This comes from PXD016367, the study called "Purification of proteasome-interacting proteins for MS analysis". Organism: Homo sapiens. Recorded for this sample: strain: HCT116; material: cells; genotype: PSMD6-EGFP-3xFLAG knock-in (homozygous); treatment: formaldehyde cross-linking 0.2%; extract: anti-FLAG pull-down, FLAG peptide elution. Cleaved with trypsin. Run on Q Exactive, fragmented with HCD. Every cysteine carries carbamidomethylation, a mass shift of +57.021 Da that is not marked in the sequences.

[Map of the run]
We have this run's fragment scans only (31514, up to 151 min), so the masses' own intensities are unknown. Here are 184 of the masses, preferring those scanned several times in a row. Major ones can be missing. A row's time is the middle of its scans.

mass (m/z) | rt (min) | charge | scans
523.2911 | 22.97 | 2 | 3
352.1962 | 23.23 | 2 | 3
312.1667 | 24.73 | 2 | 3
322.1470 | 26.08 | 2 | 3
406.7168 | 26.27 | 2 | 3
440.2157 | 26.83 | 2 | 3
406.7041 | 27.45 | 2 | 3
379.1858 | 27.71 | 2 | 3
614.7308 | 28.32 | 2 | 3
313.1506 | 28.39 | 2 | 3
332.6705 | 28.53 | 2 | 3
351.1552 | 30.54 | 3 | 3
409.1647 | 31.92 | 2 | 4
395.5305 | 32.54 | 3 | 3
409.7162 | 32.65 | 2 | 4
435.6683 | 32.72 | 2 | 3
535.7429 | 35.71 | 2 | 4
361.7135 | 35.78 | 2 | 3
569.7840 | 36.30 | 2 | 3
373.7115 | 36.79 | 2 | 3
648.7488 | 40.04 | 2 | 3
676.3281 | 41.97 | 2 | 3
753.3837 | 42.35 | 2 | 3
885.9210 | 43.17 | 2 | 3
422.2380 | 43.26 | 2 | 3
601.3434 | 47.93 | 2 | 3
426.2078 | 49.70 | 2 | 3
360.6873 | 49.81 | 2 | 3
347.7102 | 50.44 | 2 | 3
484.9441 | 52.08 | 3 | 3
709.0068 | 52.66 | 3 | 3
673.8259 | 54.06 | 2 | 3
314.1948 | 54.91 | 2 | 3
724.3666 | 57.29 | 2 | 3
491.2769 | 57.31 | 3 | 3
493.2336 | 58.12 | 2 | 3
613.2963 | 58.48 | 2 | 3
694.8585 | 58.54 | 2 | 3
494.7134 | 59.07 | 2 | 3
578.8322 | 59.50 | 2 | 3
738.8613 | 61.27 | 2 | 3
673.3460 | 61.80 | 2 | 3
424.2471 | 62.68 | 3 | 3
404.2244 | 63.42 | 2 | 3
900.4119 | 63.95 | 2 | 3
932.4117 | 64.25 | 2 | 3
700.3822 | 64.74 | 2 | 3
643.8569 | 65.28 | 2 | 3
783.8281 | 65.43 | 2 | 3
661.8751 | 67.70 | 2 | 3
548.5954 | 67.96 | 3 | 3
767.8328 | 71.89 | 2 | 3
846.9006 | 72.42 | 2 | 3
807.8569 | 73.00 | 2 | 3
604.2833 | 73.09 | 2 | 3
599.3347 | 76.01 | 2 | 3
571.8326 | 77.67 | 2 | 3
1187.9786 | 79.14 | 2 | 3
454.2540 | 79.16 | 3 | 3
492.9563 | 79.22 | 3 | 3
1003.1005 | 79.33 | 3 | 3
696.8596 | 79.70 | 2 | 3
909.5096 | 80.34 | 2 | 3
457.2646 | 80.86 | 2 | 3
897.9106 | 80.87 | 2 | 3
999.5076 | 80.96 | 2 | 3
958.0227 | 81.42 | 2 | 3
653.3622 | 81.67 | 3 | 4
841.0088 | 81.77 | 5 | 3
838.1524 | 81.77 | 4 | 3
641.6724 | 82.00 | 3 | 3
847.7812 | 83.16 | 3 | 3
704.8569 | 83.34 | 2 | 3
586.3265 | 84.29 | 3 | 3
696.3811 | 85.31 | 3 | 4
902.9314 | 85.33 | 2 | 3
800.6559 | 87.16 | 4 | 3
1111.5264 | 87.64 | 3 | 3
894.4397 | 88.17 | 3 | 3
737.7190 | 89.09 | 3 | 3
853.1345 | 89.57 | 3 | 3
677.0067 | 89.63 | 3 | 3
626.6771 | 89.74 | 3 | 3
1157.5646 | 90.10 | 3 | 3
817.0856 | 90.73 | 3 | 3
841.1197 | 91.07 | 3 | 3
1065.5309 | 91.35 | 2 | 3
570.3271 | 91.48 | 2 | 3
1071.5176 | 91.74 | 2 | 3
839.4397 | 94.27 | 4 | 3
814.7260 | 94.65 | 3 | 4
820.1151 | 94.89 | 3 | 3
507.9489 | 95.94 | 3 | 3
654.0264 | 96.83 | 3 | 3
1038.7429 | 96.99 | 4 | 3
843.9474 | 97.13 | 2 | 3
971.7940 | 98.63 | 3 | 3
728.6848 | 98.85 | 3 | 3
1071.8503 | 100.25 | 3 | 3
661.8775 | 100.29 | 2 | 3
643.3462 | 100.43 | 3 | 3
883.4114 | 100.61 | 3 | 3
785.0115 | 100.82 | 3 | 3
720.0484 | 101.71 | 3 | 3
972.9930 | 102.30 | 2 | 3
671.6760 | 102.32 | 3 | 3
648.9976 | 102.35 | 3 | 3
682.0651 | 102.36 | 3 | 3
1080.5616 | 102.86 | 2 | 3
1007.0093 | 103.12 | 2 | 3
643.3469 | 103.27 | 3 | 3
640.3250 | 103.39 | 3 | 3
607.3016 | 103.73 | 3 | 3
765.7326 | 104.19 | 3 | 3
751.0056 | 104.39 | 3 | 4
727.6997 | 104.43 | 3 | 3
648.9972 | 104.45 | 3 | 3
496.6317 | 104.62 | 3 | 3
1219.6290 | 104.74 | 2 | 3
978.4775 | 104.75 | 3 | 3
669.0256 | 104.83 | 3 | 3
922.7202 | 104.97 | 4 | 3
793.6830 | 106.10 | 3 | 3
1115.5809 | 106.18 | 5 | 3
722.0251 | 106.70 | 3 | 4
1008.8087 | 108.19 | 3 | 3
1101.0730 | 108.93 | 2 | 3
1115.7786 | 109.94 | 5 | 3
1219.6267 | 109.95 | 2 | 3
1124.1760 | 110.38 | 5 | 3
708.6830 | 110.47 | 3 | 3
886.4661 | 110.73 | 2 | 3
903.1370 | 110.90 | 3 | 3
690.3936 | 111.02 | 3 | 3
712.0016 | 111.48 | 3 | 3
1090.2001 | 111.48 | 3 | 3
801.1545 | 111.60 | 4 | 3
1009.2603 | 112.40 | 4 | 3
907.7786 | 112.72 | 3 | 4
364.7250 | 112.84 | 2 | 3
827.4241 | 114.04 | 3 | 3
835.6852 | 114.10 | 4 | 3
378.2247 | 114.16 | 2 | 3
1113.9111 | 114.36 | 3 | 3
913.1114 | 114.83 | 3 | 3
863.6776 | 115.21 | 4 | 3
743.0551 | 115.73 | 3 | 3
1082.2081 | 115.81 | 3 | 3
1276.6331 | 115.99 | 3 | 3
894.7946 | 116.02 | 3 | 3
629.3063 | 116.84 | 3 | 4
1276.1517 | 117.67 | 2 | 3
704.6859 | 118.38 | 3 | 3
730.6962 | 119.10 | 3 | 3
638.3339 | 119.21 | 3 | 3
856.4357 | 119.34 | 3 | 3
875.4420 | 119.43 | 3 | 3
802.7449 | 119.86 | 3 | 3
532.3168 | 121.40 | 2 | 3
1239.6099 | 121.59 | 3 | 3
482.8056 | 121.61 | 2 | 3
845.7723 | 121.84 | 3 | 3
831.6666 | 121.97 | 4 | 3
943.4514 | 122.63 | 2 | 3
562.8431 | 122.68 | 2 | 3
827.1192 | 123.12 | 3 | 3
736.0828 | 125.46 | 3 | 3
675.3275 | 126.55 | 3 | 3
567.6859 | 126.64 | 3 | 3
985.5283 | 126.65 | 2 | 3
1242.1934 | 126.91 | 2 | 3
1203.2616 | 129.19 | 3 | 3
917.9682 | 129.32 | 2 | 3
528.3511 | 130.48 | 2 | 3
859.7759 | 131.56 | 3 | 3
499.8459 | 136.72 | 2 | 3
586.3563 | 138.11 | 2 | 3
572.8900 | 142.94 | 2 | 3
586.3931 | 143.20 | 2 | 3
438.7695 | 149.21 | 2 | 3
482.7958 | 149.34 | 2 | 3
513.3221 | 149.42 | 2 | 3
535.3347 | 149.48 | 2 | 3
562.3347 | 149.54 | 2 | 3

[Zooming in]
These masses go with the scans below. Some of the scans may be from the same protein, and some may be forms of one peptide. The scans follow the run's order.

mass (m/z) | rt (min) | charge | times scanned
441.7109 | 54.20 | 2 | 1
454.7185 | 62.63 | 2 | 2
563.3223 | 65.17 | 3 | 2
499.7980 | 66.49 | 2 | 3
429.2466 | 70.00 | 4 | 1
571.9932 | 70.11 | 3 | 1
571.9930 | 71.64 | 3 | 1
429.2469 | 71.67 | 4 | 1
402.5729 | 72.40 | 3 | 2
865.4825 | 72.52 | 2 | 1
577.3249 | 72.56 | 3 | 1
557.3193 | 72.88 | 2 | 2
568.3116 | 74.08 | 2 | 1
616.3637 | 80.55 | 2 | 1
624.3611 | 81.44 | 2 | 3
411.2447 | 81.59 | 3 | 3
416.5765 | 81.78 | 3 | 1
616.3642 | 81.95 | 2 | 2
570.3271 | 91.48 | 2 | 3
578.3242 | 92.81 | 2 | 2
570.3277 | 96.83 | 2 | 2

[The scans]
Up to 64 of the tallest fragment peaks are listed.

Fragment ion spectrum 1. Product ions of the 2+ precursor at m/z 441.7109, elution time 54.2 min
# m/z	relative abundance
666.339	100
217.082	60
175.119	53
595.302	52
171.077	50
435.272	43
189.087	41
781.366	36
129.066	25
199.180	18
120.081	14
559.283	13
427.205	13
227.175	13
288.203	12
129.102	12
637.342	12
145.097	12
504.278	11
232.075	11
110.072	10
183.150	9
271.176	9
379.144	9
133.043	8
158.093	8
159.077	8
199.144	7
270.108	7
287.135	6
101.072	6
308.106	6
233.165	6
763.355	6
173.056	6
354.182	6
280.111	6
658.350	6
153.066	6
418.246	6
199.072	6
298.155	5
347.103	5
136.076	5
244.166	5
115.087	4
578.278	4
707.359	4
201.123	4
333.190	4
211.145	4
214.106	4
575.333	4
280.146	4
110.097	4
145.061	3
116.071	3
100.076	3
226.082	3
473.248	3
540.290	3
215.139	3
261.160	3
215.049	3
Possible peptides: {"TDACFIR": "near certain, 99%"}
From: 26S proteasome regulatory subunit 7 (PSMC2, P35998)
Labelled peaks:
175.119 → y1
288.203 → y2
435.272 → y3
595.302 → y4
298.155 → y4++
666.339 → y5
781.366 → y6
217.082 → b2
158.093 → y1-NH3
271.176 → y2-NH3
418.246 → y3-NH3
578.278 → y4-NH3
763.355 → y6-H2O
199.072 → b2-H2O
270.108 → b3-H2O
189.087 → a2
232.075 → internal AC
233.165 → internal FI-CO
261.160 → internal FI
280.111 → internal CF-CO
308.106 → internal CF
347.103 → internal DAC
379.144 → internal ACF
120.081 → imm(F)
133.043 → imm(C(cam))

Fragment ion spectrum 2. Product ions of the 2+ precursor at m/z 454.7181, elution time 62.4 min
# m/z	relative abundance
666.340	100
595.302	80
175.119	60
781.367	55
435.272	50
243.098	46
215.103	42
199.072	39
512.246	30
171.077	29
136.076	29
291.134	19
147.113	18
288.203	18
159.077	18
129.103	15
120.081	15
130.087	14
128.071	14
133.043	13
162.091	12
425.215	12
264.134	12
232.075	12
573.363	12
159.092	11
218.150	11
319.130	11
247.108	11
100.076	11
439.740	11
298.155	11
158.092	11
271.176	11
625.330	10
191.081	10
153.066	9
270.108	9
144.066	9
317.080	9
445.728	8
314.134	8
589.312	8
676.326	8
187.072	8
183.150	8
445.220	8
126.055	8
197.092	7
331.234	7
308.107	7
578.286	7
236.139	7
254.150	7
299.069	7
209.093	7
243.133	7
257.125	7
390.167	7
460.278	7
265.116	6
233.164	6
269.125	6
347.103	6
Relative to scan 1, the neutral mass is about 26.01 Da heavier. Shared peaks include scan 1's y1, y2, y3, y4, y4++, y5 and y6. Shifted by that mass: scan 1's b2 to 243.098.
Possible peptides: {"[Delta:H(2)C(2)]-TDACFIR": "very likely, 85%"}
From: 26S proteasome regulatory subunit 7 (PSMC2, P35998)
Labelled peaks:
175.119 → y1
288.203 → y2
435.272 → y3
595.302 → y4
298.155 → y4++
666.340 → y5
781.367 → y6
128.071 → b1
243.098 → b2
314.134 → b3
158.092 → y1-NH3
271.176 → y2-NH3
100.076 → a1
215.103 → a2
159.077 → internal DA-CO
187.072 → internal DA
232.075 → internal AC
308.107 → internal CF
347.103 → internal DAC
120.081 → imm(F)
133.043 → imm(C(cam))

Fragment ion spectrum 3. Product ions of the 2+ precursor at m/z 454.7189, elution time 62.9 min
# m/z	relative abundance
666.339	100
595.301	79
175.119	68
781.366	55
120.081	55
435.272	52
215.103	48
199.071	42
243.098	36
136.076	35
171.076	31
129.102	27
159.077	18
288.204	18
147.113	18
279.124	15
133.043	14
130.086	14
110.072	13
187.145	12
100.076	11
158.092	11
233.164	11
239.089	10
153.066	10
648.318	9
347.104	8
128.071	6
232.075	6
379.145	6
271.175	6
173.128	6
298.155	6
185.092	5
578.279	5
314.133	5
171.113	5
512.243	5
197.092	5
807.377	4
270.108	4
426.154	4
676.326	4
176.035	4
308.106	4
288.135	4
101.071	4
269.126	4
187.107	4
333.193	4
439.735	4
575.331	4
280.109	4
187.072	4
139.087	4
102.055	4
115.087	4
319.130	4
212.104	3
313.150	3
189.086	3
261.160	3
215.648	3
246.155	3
The same precursor as scan 2. Shared peaks include that scan's b3, y1, y2, y3, y4, y4++, y5 and y6.
Possible peptides: {"[Delta:H(2)C(2)]-TDACFIR": "very likely, 85%"}
From: 26S proteasome regulatory subunit 7 (PSMC2, P35998)
Labelled peaks:
175.119 → y1
288.204 → y2
435.272 → y3
595.301 → y4
298.155 → y4++
666.339 → y5
781.366 → y6
128.071 → b1
243.098 → b2
314.133 → b3
158.092 → y1-NH3
271.175 → y2-NH3
578.279 → y4-NH3
100.076 → a1
215.103 → a2
159.077 → internal DA-CO
187.072 → internal DA
232.075 → internal AC
233.164 → internal FI-CO
261.160 → internal FI
280.109 → internal CF-CO
308.106 → internal CF
347.104 → internal DAC
379.145 → internal ACF
120.081 → imm(F)
133.043 → imm(C(cam))

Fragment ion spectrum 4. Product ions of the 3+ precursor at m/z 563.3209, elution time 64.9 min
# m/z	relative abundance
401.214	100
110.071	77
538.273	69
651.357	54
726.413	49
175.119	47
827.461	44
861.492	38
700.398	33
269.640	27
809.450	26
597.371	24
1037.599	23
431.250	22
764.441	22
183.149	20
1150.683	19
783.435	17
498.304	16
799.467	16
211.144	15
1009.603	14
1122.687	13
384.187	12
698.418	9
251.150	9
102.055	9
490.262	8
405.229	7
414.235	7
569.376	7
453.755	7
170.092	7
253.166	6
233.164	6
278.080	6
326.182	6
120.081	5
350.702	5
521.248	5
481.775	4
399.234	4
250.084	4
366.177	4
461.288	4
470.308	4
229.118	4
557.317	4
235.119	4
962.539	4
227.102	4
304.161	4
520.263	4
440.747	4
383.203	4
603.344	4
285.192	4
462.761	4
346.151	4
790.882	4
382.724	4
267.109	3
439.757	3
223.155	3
Possible peptides: {"LREVVETPLLHPER": "near certain, 99%"}
From: 26S proteasome regulatory subunit 7 (PSMC2, P35998)
Labelled peaks:
175.119 → y1
304.161 → y2
401.214 → y3
538.273 → y4
269.640 → y4++
651.357 → y5
326.182 → y5++
764.441 → y6
382.724 → y6++
861.492 → y7
431.250 → y7++
962.539 → y8
481.775 → y8++
399.234 → b3
498.304 → b4
597.371 → b5
726.413 → b6
827.461 → b7
414.235 → b7++
462.761 → b8++
1037.599 → b9
1150.683 → b10
383.203 → y3-H2O
384.187 → y3-NH3
520.263 → y4-H2O
521.248 → y4-NH3
253.166 → b2-NH3
809.450 → b7-H2O
405.229 → b7-H2O++
453.755 → b8-H2O++
470.308 → a4
569.376 → a5
698.418 → a6
799.467 → a7
1009.603 → a9
1122.687 → a10
557.317 → parent-H2O+++
183.149 → internal PL-CO
211.144 → internal PL
223.155 → internal LH-CO
227.102 → internal PE
229.118 → internal EV
235.119 → internal HP
251.150 → internal LH
461.288 → internal PLLH
102.055 → imm(E)
110.071 → imm(H)

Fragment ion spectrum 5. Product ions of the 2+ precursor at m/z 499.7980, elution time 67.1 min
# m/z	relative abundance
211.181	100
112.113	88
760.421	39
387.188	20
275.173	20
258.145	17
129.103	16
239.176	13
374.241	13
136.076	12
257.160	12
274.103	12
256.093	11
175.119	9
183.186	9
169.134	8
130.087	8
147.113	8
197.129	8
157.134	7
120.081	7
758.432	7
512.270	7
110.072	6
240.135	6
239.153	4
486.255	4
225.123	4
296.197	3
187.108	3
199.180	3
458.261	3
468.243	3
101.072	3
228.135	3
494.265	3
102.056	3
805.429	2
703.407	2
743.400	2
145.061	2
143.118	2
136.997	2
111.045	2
Possible peptides: {"[Delta:H(2)C(2)]-VIGSELVQK": "very likely, 85%"}
From: 26S proteasome regulatory subunit 7 (PSMC2, P35998)
Labelled peaks:
147.113 → y1
275.173 → y2
374.241 → y3
703.407 → y6
760.421 → y7
239.176 → b2
296.197 → b3
512.270 → b5
129.103 → y1-H2O
130.087 → y1-NH3
257.160 → y2-H2O
258.145 → y2-NH3
743.400 → y7-NH3
494.265 → b5-H2O
211.181 → a2
145.061 → internal GS
228.135 → internal VQ
256.093 → internal GSE-H2O
274.103 → internal GSE
387.188 → internal IGSE
101.072 → imm(Q)
102.056 → imm(E)

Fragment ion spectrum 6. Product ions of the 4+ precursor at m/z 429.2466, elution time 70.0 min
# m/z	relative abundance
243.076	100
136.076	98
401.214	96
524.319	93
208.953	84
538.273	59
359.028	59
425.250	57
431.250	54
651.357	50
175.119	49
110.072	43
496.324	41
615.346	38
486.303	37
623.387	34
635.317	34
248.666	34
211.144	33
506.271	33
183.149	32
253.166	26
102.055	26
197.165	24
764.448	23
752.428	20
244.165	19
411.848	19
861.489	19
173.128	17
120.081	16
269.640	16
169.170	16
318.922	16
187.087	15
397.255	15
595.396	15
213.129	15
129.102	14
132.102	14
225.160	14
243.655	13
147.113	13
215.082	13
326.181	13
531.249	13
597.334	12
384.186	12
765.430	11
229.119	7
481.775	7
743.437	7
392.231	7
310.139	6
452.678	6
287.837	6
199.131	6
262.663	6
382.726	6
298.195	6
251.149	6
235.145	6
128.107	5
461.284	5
Against scan 4, the neutral mass is about 26.02 Da heavier. The peaks in common include that scan's y4++, y5, y5++, y6, y6++, y7, y7++ and y8++. Moved by the same mass: scan 4's b3 to 425.250, b4 to 524.319, b5 to 623.387, b6 to 752.428.
Possible peptides: {"[Delta:H(2)C(2)]-LREVVETPLLHPER": "likely, 75%"}
From: 26S proteasome regulatory subunit 7 (PSMC2, P35998), if the peptide is right
Labelled peaks:
175.119 → y1
401.214 → y3
538.273 → y4
269.640 → y4++
651.357 → y5
326.181 → y5++
764.448 → y6
382.726 → y6++
861.489 → y7
431.250 → y7++
287.837 → y7+++
481.775 → y8++
425.250 → b3
213.129 → b3++
524.319 → b4
262.663 → b4++
623.387 → b5
752.428 → b6
384.186 → y3-NH3
397.255 → a3
496.324 → a4
595.396 → a5
183.149 → internal PL-CO
211.144 → internal PL
229.119 → internal EV
251.149 → internal LH
461.284 → internal PLLH
102.055 → imm(E)
110.072 → imm(H)

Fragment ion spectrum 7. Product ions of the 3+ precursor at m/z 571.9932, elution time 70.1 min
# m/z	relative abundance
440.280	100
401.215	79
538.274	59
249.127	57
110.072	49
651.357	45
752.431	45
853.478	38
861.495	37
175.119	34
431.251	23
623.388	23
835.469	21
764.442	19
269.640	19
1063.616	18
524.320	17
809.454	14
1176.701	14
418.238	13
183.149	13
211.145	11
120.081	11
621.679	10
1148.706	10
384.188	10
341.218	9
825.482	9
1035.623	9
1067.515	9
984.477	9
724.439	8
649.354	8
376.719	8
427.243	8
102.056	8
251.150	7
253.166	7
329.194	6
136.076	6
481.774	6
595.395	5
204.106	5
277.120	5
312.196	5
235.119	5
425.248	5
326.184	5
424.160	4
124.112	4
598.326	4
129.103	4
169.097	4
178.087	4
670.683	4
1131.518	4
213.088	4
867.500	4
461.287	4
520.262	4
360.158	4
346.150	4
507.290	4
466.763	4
Possible peptides: not identified

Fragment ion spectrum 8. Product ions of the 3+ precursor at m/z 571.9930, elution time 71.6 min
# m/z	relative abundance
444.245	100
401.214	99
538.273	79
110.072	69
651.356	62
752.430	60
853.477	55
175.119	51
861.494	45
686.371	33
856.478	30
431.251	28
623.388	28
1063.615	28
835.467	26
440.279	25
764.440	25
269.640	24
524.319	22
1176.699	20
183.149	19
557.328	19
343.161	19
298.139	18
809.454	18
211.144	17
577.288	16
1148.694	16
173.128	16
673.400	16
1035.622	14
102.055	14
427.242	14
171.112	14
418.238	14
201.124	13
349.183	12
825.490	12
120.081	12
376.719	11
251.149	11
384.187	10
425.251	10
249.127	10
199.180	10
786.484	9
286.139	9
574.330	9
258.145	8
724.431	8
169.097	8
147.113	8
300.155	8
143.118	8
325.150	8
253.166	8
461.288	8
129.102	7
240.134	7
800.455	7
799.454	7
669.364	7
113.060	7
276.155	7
Possible peptides: none found

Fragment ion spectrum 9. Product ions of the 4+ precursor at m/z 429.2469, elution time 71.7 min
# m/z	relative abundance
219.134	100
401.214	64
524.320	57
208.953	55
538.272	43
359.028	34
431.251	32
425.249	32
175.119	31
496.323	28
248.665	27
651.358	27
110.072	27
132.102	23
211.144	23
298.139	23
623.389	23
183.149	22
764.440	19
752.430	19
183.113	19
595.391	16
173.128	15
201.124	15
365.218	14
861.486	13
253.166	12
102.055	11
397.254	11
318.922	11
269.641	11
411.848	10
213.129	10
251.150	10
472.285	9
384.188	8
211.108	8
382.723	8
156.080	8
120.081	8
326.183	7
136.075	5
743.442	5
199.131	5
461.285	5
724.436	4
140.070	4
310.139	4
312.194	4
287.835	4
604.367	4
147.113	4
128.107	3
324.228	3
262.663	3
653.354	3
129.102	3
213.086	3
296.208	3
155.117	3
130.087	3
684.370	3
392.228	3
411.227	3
Compared with scan 4, the neutral mass is about 26.02 Da heavier. Recurring here: scan 4's y4, y4++, y5, y5++, y6, y6++, y7 and y7++. Shifted by that mass: scan 4's b3 to 425.249, b4 to 524.320, b5 to 623.389, b6 to 752.430.
Possible peptides: {"[Delta:H(2)C(2)]-LREVVETPLLHPER": "very likely, 85%"}
From: 26S proteasome regulatory subunit 7 (PSMC2, P35998)
Labelled peaks:
175.119 → y1
401.214 → y3
538.272 → y4
269.641 → y4++
651.358 → y5
326.183 → y5++
764.440 → y6
382.723 → y6++
861.486 → y7
431.251 → y7++
287.835 → y7+++
296.208 → b2
425.249 → b3
213.129 → b3++
524.320 → b4
262.663 → b4++
623.389 → b5
312.194 → b5++
752.430 → b6
384.188 → y3-NH3
397.254 → a3
496.323 → a4
595.391 → a5
724.436 → a6
183.149 → internal PL-CO
211.144 → internal PL
251.150 → internal LH
324.228 → internal PLL
461.285 → internal PLLH
102.055 → imm(E)
110.072 → imm(H)

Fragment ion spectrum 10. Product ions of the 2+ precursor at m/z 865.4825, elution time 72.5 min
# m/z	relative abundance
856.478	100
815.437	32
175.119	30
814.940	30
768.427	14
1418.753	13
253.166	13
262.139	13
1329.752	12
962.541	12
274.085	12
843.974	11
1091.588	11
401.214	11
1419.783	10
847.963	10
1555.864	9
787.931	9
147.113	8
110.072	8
Possible peptides: {"[Acetyl]-LREVVETPLLHPER": "long shot, 35%"}
From: 26S proteasome regulatory subunit 7 (PSMC2, P35998), if the peptide is right
Labelled peaks:
175.119 → y1
401.214 → y3
962.541 → y8
1091.588 → y9
1418.753 → y12
787.931 → y13++
768.427 → b6
1329.752 → b11
1555.864 → b13
856.478 → parent-H2O++
110.072 → imm(H)

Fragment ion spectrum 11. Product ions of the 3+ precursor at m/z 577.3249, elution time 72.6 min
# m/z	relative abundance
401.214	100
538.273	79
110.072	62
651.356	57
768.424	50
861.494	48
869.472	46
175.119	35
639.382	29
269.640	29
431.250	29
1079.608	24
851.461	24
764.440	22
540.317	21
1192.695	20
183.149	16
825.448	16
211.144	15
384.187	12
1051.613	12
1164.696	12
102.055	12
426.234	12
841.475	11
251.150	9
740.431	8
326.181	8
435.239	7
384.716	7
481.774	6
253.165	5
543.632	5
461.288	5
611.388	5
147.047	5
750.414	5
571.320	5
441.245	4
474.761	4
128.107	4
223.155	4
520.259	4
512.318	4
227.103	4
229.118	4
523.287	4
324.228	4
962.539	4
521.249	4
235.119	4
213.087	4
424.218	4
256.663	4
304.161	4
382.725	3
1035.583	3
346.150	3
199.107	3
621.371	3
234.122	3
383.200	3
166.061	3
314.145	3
Compared with scan 4, this peptide measures about 42.01 Da heavier. Shared peaks include that scan's y5, y5++, y6, y6++, y7, y7++, y8 and y8++. Moved by the same mass: that scan's b3 to 441.245, b4 to 540.317, b5 to 639.382, b6 to 768.424, b7 to 869.472.
Possible peptides: {"[Acetyl]-LREVVETPLLHPER": "toss-up, 60%"}
From: 26S proteasome regulatory subunit 7 (PSMC2, P35998), if the peptide is right
Labelled peaks:
175.119 → y1
304.161 → y2
401.214 → y3
538.273 → y4
269.640 → y4++
651.356 → y5
326.181 → y5++
764.440 → y6
382.725 → y6++
861.494 → y7
431.250 → y7++
962.539 → y8
481.774 → y8++
441.245 → b3
540.317 → b4
639.382 → b5
768.424 → b6
384.716 → b6++
869.472 → b7
435.239 → b7++
1079.608 → b9
1192.695 → b10
383.200 → y3-H2O
384.187 → y3-NH3
520.259 → y4-H2O
521.249 → y4-NH3
424.218 → b3-NH3
523.287 → b4-NH3
621.371 → b5-H2O
750.414 → b6-H2O
851.461 → b7-H2O
426.234 → b7-H2O++
474.761 → b8-H2O++
128.107 → a1
512.318 → a4
611.388 → a5
740.431 → a6
841.475 → a7
1051.613 → a9
1164.696 → a10
571.320 → parent-H2O+++
183.149 → internal PL-CO
199.107 → internal TP
211.144 → internal PL
223.155 → internal LH-CO
227.103 → internal PE
229.118 → internal EV
235.119 → internal HP
251.150 → internal LH
324.228 → internal PLL
461.288 → internal PLLH
102.055 → imm(E)
110.072 → imm(H)

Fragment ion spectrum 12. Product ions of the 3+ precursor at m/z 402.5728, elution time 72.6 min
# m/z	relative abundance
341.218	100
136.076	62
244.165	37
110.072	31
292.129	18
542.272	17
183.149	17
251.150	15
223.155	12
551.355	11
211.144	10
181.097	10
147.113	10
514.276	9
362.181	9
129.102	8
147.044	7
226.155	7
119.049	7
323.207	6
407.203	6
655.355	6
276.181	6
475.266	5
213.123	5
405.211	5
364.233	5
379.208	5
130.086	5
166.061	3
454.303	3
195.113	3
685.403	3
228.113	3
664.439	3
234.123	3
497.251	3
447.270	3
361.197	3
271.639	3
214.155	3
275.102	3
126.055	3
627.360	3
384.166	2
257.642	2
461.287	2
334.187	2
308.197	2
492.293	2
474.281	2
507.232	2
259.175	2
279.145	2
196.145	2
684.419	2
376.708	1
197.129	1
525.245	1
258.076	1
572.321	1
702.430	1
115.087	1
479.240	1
Possible peptides: {"YQIHIPLPPK": "near certain, 99%"}
From: 26S proteasome regulatory subunit 7 (PSMC2, P35998)
Labelled peaks:
147.113 → y1
244.165 → y2
341.218 → y3
454.303 → y4
551.355 → y5
276.181 → y5++
664.439 → y6
292.129 → b2
405.211 → b3
542.272 → b4
271.639 → b4++
655.355 → b5
376.708 → b6++
129.102 → y1-H2O
130.086 → y1-NH3
226.155 → y2-H2O
323.207 → y3-H2O
275.102 → b2-NH3
525.245 → b4-NH3
514.276 → a4
627.360 → a5
183.149 → internal IP-CO
195.113 → internal PP
211.144 → internal IP
223.155 → internal IH-CO
251.150 → internal IH
308.197 → internal PLP
364.233 → internal IHI
379.208 → internal QIH
461.287 → internal IHIP
492.293 → internal QIHI
110.072 → imm(H)
136.076 → imm(Y)

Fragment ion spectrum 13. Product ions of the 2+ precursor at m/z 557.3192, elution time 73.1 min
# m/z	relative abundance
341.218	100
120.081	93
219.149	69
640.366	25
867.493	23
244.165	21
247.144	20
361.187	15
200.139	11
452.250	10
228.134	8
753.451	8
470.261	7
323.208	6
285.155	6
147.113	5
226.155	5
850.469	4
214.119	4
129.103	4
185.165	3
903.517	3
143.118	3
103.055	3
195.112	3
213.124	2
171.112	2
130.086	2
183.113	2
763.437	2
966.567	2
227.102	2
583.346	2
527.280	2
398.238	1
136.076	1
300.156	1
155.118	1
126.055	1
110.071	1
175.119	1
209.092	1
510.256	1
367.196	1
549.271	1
Possible peptides: {"FVNLGIEPPK": "near certain, 99%"}
From: 26S proteasome regulatory subunit 7 (PSMC2, P35998)
Labelled peaks:
147.113 → y1
244.165 → y2
341.218 → y3
470.261 → y4
583.346 → y5
640.366 → y6
753.451 → y7
867.493 → y8
966.567 → y9
247.144 → b2
361.187 → b3
129.103 → y1-H2O
130.086 → y1-NH3
226.155 → y2-H2O
323.208 → y3-H2O
452.250 → y4-H2O
850.469 → y8-NH3
219.149 → a2
143.118 → internal LG-CO
171.112 → internal LG
195.112 → internal PP
200.139 → internal NL-CO
209.092 → internal EP-H2O
214.119 → internal VN
227.102 → internal EP
228.134 → internal NL
285.155 → internal NLG
300.156 → internal GIE
398.238 → internal NLGI
120.081 → imm(F)

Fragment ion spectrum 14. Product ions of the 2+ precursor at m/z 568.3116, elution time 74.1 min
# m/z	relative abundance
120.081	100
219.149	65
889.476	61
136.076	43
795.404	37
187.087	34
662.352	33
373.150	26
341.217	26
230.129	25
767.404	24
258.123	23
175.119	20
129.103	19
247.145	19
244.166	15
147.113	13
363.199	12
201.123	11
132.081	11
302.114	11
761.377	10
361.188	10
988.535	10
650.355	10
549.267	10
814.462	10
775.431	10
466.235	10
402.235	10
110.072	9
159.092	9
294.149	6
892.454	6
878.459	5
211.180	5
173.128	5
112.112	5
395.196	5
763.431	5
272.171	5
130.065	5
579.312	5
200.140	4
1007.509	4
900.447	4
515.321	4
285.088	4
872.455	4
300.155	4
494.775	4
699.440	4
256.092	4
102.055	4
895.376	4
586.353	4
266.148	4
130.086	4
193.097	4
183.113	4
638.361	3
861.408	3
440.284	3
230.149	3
Against scan 13, this peptide measures about 21.98 Da heavier. Recurring here: that scan's b2, b3, y1, y2 and y3. Shifted by that mass: that scan's y6 to 662.352, y7 to 775.431, y8 to 889.476, y9 to 988.535.
Possible peptides: {"FVNLGIEPPK with a sodium ion in place of a proton (+21.982 Da); the site is not settled": "very likely, 90%"}
From: 26S proteasome regulatory subunit 7 (PSMC2, P35998)
Labelled peaks:
147.113 → y1
244.166 → y2
341.217 → y3
662.352 → y6
775.431 → y7
889.476 → y8
988.535 → y9
494.775 → y9++
247.145 → b2
361.188 → b3
795.404 → b7
892.454 → b8
129.103 → y1-H2O
130.086 → y1-NH3
872.455 → y8-NH3
219.149 → a2
767.404 → a7
120.081 → imm(F)

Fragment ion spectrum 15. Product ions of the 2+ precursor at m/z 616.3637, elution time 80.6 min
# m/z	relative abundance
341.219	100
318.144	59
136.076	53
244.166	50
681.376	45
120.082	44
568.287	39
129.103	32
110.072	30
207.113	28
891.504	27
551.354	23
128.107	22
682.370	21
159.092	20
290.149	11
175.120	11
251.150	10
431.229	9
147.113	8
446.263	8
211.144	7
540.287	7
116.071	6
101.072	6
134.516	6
Compared with scan 12, this peptide measures about 26.02 Da heavier. Shared peaks include scan 12's y1, y2, y3 and y5. Shifted by that mass: that scan's b2 to 318.144, b3 to 431.229, b4 to 568.287, b5 to 681.376.
Possible peptides: {"[Delta:H(2)C(2)]-YQIHIPLPPK": "very likely, 90%"}
From: 26S proteasome regulatory subunit 7 (PSMC2, P35998)
Labelled peaks:
147.113 → y1
244.166 → y2
341.219 → y3
551.354 → y5
318.144 → b2
431.229 → b3
568.287 → b4
681.376 → b5
891.504 → b7
446.263 → b7++
129.103 → y1-H2O
290.149 → a2
211.144 → internal IP
251.150 → internal IH
101.072 → imm(Q)
110.072 → imm(H)
136.076 → imm(Y)

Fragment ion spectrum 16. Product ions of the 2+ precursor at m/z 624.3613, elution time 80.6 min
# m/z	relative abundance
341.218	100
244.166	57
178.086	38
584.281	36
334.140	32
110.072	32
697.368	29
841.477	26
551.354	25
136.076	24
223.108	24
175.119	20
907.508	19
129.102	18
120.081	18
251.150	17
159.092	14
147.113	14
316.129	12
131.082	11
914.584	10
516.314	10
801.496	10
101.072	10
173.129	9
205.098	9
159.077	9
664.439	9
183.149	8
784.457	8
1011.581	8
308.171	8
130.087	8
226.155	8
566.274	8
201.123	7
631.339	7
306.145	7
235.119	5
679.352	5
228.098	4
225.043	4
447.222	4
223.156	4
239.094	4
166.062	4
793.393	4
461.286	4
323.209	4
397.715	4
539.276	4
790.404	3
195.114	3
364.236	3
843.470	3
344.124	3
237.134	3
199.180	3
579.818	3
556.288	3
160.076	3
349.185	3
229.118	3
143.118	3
Compared with scan 12, the neutral mass is about 42.01 Da heavier. The peaks in common include scan 12's y1, y2, y3, y5 and y6. Shifted by that mass, divided by the ion's charge: that scan's b2 to 334.140, b3 to 447.222, b4 to 584.281, b5 to 697.368, b6++ to 397.715.
Possible peptides: {"[Acetyl]-YQIHIPLPPK": "very likely, 85%"}
From: 26S proteasome regulatory subunit 7 (PSMC2, P35998)
Labelled peaks:
147.113 → y1
244.166 → y2
341.218 → y3
551.354 → y5
664.439 → y6
801.496 → y7
914.584 → y8
334.140 → b2
447.222 → b3
584.281 → b4
697.368 → b5
349.185 → b5++
397.715 → b6++
907.508 → b7
129.102 → y1-H2O
130.087 → y1-NH3
226.155 → y2-H2O
323.209 → y3-H2O
784.457 → y7-NH3
316.129 → b2-H2O
566.274 → b4-H2O
679.352 → b5-H2O
178.086 → a1
306.145 → a2
556.288 → a4
195.114 → internal PP
223.156 → internal IH-CO
251.150 → internal IH
364.236 → internal IHI
461.286 → internal IHIP
101.072 → imm(Q)
110.072 → imm(H)
136.076 → imm(Y)

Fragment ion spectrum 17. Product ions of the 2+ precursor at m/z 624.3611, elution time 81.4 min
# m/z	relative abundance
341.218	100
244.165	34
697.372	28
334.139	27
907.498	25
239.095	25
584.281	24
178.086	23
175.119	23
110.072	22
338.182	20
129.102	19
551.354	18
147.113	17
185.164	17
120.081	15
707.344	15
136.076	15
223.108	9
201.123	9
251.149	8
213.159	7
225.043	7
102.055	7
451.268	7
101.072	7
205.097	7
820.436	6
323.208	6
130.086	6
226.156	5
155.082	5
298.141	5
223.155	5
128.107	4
Same precursor as scan 16. Recurring here: scan 16's b2, b4, b5, b7, y1, y2, y3 and y5.
Possible peptides: {"[Acetyl]-YQIHIPLPPK": "very likely, 85%"}
From: 26S proteasome regulatory subunit 7 (PSMC2, P35998)
Labelled peaks:
147.113 → y1
244.165 → y2
341.218 → y3
551.354 → y5
334.139 → b2
584.281 → b4
697.372 → b5
907.498 → b7
129.102 → y1-H2O
130.086 → y1-NH3
226.156 → y2-H2O
323.208 → y3-H2O
178.086 → a1
223.155 → internal IH-CO
251.149 → internal IH
101.072 → imm(Q)
110.072 → imm(H)
136.076 → imm(Y)

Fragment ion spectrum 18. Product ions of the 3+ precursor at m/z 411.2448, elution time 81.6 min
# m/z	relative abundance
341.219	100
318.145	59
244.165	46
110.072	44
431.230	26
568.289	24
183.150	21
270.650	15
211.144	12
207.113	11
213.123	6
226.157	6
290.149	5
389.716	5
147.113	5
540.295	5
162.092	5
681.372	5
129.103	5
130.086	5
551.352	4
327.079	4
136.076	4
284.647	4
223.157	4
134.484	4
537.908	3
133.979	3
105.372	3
The same neutral mass as scan 15, in a different charge state. Recurring here: scan 15's b2, b3, b4, b5, y1, y2, y3 and y5.
Possible peptides: {"[Delta:H(2)C(2)]-YQIHIPLPPK": "very likely, 90%"}
From: 26S proteasome regulatory subunit 7 (PSMC2, P35998)
Labelled peaks:
147.113 → y1
244.165 → y2
341.219 → y3
551.352 → y5
318.145 → b2
431.230 → b3
568.289 → b4
284.647 → b4++
681.372 → b5
389.716 → b6++
129.103 → y1-H2O
130.086 → y1-NH3
226.157 → y2-H2O
162.092 → a1
290.149 → a2
540.295 → a4
183.150 → internal IP-CO
211.144 → internal IP
110.072 → imm(H)
136.076 → imm(Y)

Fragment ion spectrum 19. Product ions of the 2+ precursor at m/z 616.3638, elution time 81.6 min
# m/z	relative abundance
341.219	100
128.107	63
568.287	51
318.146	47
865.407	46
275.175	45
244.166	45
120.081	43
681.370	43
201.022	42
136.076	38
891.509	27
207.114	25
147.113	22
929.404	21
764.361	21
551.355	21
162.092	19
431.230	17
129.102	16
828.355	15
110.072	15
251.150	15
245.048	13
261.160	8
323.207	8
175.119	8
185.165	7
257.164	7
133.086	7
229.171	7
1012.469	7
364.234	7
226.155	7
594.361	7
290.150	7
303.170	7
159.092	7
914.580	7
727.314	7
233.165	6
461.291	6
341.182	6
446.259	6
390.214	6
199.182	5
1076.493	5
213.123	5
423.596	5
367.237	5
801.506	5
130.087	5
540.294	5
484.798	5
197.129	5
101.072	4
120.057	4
Same precursor as scan 15. The peaks in common include scan 15's b4, b5, b7, b7++, y1, y2, y3 and y5.
Possible peptides: {"[Delta:H(2)C(2)]-YQIHIPLPPK": "very likely, 90%"}
From: 26S proteasome regulatory subunit 7 (PSMC2, P35998)
Labelled peaks:
147.113 → y1
244.166 → y2
341.219 → y3
551.355 → y5
801.506 → y7
914.580 → y8
318.146 → b2
431.230 → b3
568.287 → b4
681.370 → b5
891.509 → b7
446.259 → b7++
129.102 → y1-H2O
130.087 → y1-NH3
226.155 → y2-H2O
323.207 → y3-H2O
162.092 → a1
290.150 → a2
540.294 → a4
251.150 → internal IH
364.234 → internal IHI
461.291 → internal IHIP
101.072 → imm(Q)
110.072 → imm(H)
136.076 → imm(Y)

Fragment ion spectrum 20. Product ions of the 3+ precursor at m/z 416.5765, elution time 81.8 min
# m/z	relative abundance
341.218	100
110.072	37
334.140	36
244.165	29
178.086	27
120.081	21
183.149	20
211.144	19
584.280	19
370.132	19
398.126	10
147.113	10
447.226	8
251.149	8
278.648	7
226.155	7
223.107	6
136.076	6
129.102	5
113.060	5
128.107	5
The same neutral mass as scan 17, in a different charge state and at about the same time. Recurring here: that scan's b2, b4, y1, y2 and y3.
Possible peptides: {"[Acetyl]-YQIHIPLPPK": "very likely, 90%"}
From: 26S proteasome regulatory subunit 7 (PSMC2, P35998)
Labelled peaks:
147.113 → y1
244.165 → y2
341.218 → y3
334.140 → b2
447.226 → b3
584.280 → b4
129.102 → y1-H2O
226.155 → y2-H2O
178.086 → a1
183.149 → internal IP-CO
211.144 → internal IP
251.149 → internal IH
110.072 → imm(H)
136.076 → imm(Y)

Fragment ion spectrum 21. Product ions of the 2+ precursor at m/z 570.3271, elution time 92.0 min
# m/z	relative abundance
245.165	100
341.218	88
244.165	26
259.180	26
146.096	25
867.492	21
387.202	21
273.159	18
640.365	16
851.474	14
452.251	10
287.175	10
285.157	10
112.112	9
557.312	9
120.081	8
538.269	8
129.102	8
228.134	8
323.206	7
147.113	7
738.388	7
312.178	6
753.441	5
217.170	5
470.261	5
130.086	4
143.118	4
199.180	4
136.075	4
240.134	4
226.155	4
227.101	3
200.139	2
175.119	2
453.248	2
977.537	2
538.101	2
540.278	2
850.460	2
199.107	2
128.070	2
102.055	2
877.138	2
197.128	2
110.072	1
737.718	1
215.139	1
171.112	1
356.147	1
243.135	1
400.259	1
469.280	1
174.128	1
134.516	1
Against scan 13, the neutral mass is about 26.02 Da heavier. Shared peaks include that scan's y1, y2, y3, y4, y6 and y8. Moved by the same mass: scan 13's b2 to 273.159, b3 to 387.202.
Possible peptides: {"[Delta:H(2)C(2)]-FVNLGIEPPK": "very likely, 85%"}
From: 26S proteasome regulatory subunit 7 (PSMC2, P35998)
Labelled peaks:
147.113 → y1
244.165 → y2
341.218 → y3
470.261 → y4
640.365 → y6
867.492 → y8
273.159 → b2
387.202 → b3
557.312 → b5
129.102 → y1-H2O
130.086 → y1-NH3
226.155 → y2-H2O
323.206 → y3-H2O
452.251 → y4-H2O
850.460 → y8-NH3
540.278 → b5-NH3
146.096 → a1
245.165 → a2
143.118 → internal LG-CO
171.112 → internal LG
199.107 → internal EP-CO
200.139 → internal NL-CO
215.139 → internal IE-CO
227.101 → internal EP
228.134 → internal NL
243.135 → internal IE
285.157 → internal NLG
102.055 → imm(E)
120.081 → imm(F)

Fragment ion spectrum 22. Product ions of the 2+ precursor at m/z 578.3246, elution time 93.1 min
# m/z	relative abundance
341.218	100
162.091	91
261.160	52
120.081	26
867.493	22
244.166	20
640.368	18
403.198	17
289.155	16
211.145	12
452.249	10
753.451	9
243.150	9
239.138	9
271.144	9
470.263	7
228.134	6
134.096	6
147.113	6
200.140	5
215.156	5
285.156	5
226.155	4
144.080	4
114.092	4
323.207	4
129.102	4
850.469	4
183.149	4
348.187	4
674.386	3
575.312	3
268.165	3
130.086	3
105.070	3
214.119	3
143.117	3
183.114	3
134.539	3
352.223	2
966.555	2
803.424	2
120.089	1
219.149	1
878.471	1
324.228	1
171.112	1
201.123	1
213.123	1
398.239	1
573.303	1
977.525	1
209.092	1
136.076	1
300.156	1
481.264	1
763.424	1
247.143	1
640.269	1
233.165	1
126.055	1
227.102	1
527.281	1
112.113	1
Compared with scan 13, this peptide measures about 42.01 Da heavier. Shared peaks include that scan's y1, y2, y3, y4, y6, y7, y8 and y9. Shifted by that mass: that scan's b2 to 289.155, b3 to 403.198.
Possible peptides: {"[Acetyl]-FVNLGIEPPK": "very likely, 90%"}
From: 26S proteasome regulatory subunit 7 (PSMC2, P35998)
Labelled peaks:
147.113 → y1
244.166 → y2
341.218 → y3
470.263 → y4
640.368 → y6
753.451 → y7
867.493 → y8
966.555 → y9
289.155 → b2
403.198 → b3
573.303 → b5
129.102 → y1-H2O
130.086 → y1-NH3
226.155 → y2-H2O
323.207 → y3-H2O
452.249 → y4-H2O
850.469 → y8-NH3
271.144 → b2-H2O
162.091 → a1
261.160 → a2
143.117 → internal LG-CO
171.112 → internal LG
200.140 → internal NL-CO
209.092 → internal EP-H2O
214.119 → internal VN
227.102 → internal EP
228.134 → internal NL
285.156 → internal NLG
300.156 → internal GIE
398.239 → internal NLGI
120.081 → imm(F)

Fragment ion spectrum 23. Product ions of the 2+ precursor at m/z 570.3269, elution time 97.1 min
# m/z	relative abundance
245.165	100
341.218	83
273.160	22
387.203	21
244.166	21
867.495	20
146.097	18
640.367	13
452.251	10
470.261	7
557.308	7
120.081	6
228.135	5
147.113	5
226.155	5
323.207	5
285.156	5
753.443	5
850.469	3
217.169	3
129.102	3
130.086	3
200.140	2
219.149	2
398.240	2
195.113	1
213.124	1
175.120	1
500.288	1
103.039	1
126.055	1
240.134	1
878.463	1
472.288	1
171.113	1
The same precursor as scan 21, but 5 min later. Shared peaks include that scan's b3, b5, y1, y2, y3, y4, y6 and y8.
Possible peptides: {"[Delta:H(2)C(2)]-FVNLGIEPPK": "very likely, 90%"}
From: 26S proteasome regulatory subunit 7 (PSMC2, P35998)
Labelled peaks:
147.113 → y1
244.166 → y2
341.218 → y3
470.261 → y4
640.367 → y6
753.443 → y7
867.495 → y8
273.160 → b2
387.203 → b3
500.288 → b4
557.308 → b5
129.102 → y1-H2O
130.086 → y1-NH3
226.155 → y2-H2O
323.207 → y3-H2O
452.251 → y4-H2O
850.469 → y8-NH3
146.097 → a1
245.165 → a2
472.288 → a4
171.113 → internal LG
195.113 → internal PP
200.140 → internal NL-CO
228.135 → internal NL
285.156 → internal NLG
398.240 → internal NLGI
120.081 → imm(F)

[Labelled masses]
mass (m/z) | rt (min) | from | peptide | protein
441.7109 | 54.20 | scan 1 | TDACFIR | PSMC2
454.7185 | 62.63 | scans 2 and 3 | [Delta:H(2)C(2)]-TDACFIR | PSMC2
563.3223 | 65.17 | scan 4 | LREVVETPLLHPER | PSMC2
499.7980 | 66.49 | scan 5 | [Delta:H(2)C(2)]-VIGSELVQK | PSMC2
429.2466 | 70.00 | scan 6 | [Delta:H(2)C(2)]-LREVVETPLLHPER (uncertain) | PSMC2, if the peptide is right
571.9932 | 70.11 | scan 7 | unknown | -
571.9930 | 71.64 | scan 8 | unknown | -
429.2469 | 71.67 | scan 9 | [Delta:H(2)C(2)]-LREVVETPLLHPER | PSMC2
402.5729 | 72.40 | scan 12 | YQIHIPLPPK | PSMC2
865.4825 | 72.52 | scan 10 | [Acetyl]-LREVVETPLLHPER (only a guess) | PSMC2, if the peptide is right
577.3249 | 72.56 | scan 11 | [Acetyl]-LREVVETPLLHPER (uncertain) | PSMC2, if the peptide is right
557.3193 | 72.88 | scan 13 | FVNLGIEPPK | PSMC2
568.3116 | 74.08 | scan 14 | FVNLGIEPPK and a sodium ion in place of a proton (+21.982 Da), position not fixed by the fragments | PSMC2
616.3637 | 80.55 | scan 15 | [Delta:H(2)C(2)]-YQIHIPLPPK | PSMC2
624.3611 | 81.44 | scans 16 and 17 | [Acetyl]-YQIHIPLPPK | PSMC2
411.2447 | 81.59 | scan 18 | [Delta:H(2)C(2)]-YQIHIPLPPK | PSMC2
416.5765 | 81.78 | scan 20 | [Acetyl]-YQIHIPLPPK | PSMC2
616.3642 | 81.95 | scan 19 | [Delta:H(2)C(2)]-YQIHIPLPPK | PSMC2
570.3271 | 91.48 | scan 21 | [Delta:H(2)C(2)]-FVNLGIEPPK | PSMC2
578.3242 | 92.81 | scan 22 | [Acetyl]-FVNLGIEPPK | PSMC2
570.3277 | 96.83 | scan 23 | [Delta:H(2)C(2)]-FVNLGIEPPK | PSMC2

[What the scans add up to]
- Scans 1, 2, 3, 4, 5, 9, 12, 13, 14, 15, 16, 17, 18, 19, 20, 21, 22 and 23: 5 peptides of 26S proteasome regulatory subunit 7 (PSMC2, P35998). These scans cover residues 147-156, 187-210 and 233-248 of its 433 residues. Scans 6, 10 and 11 may belong here too.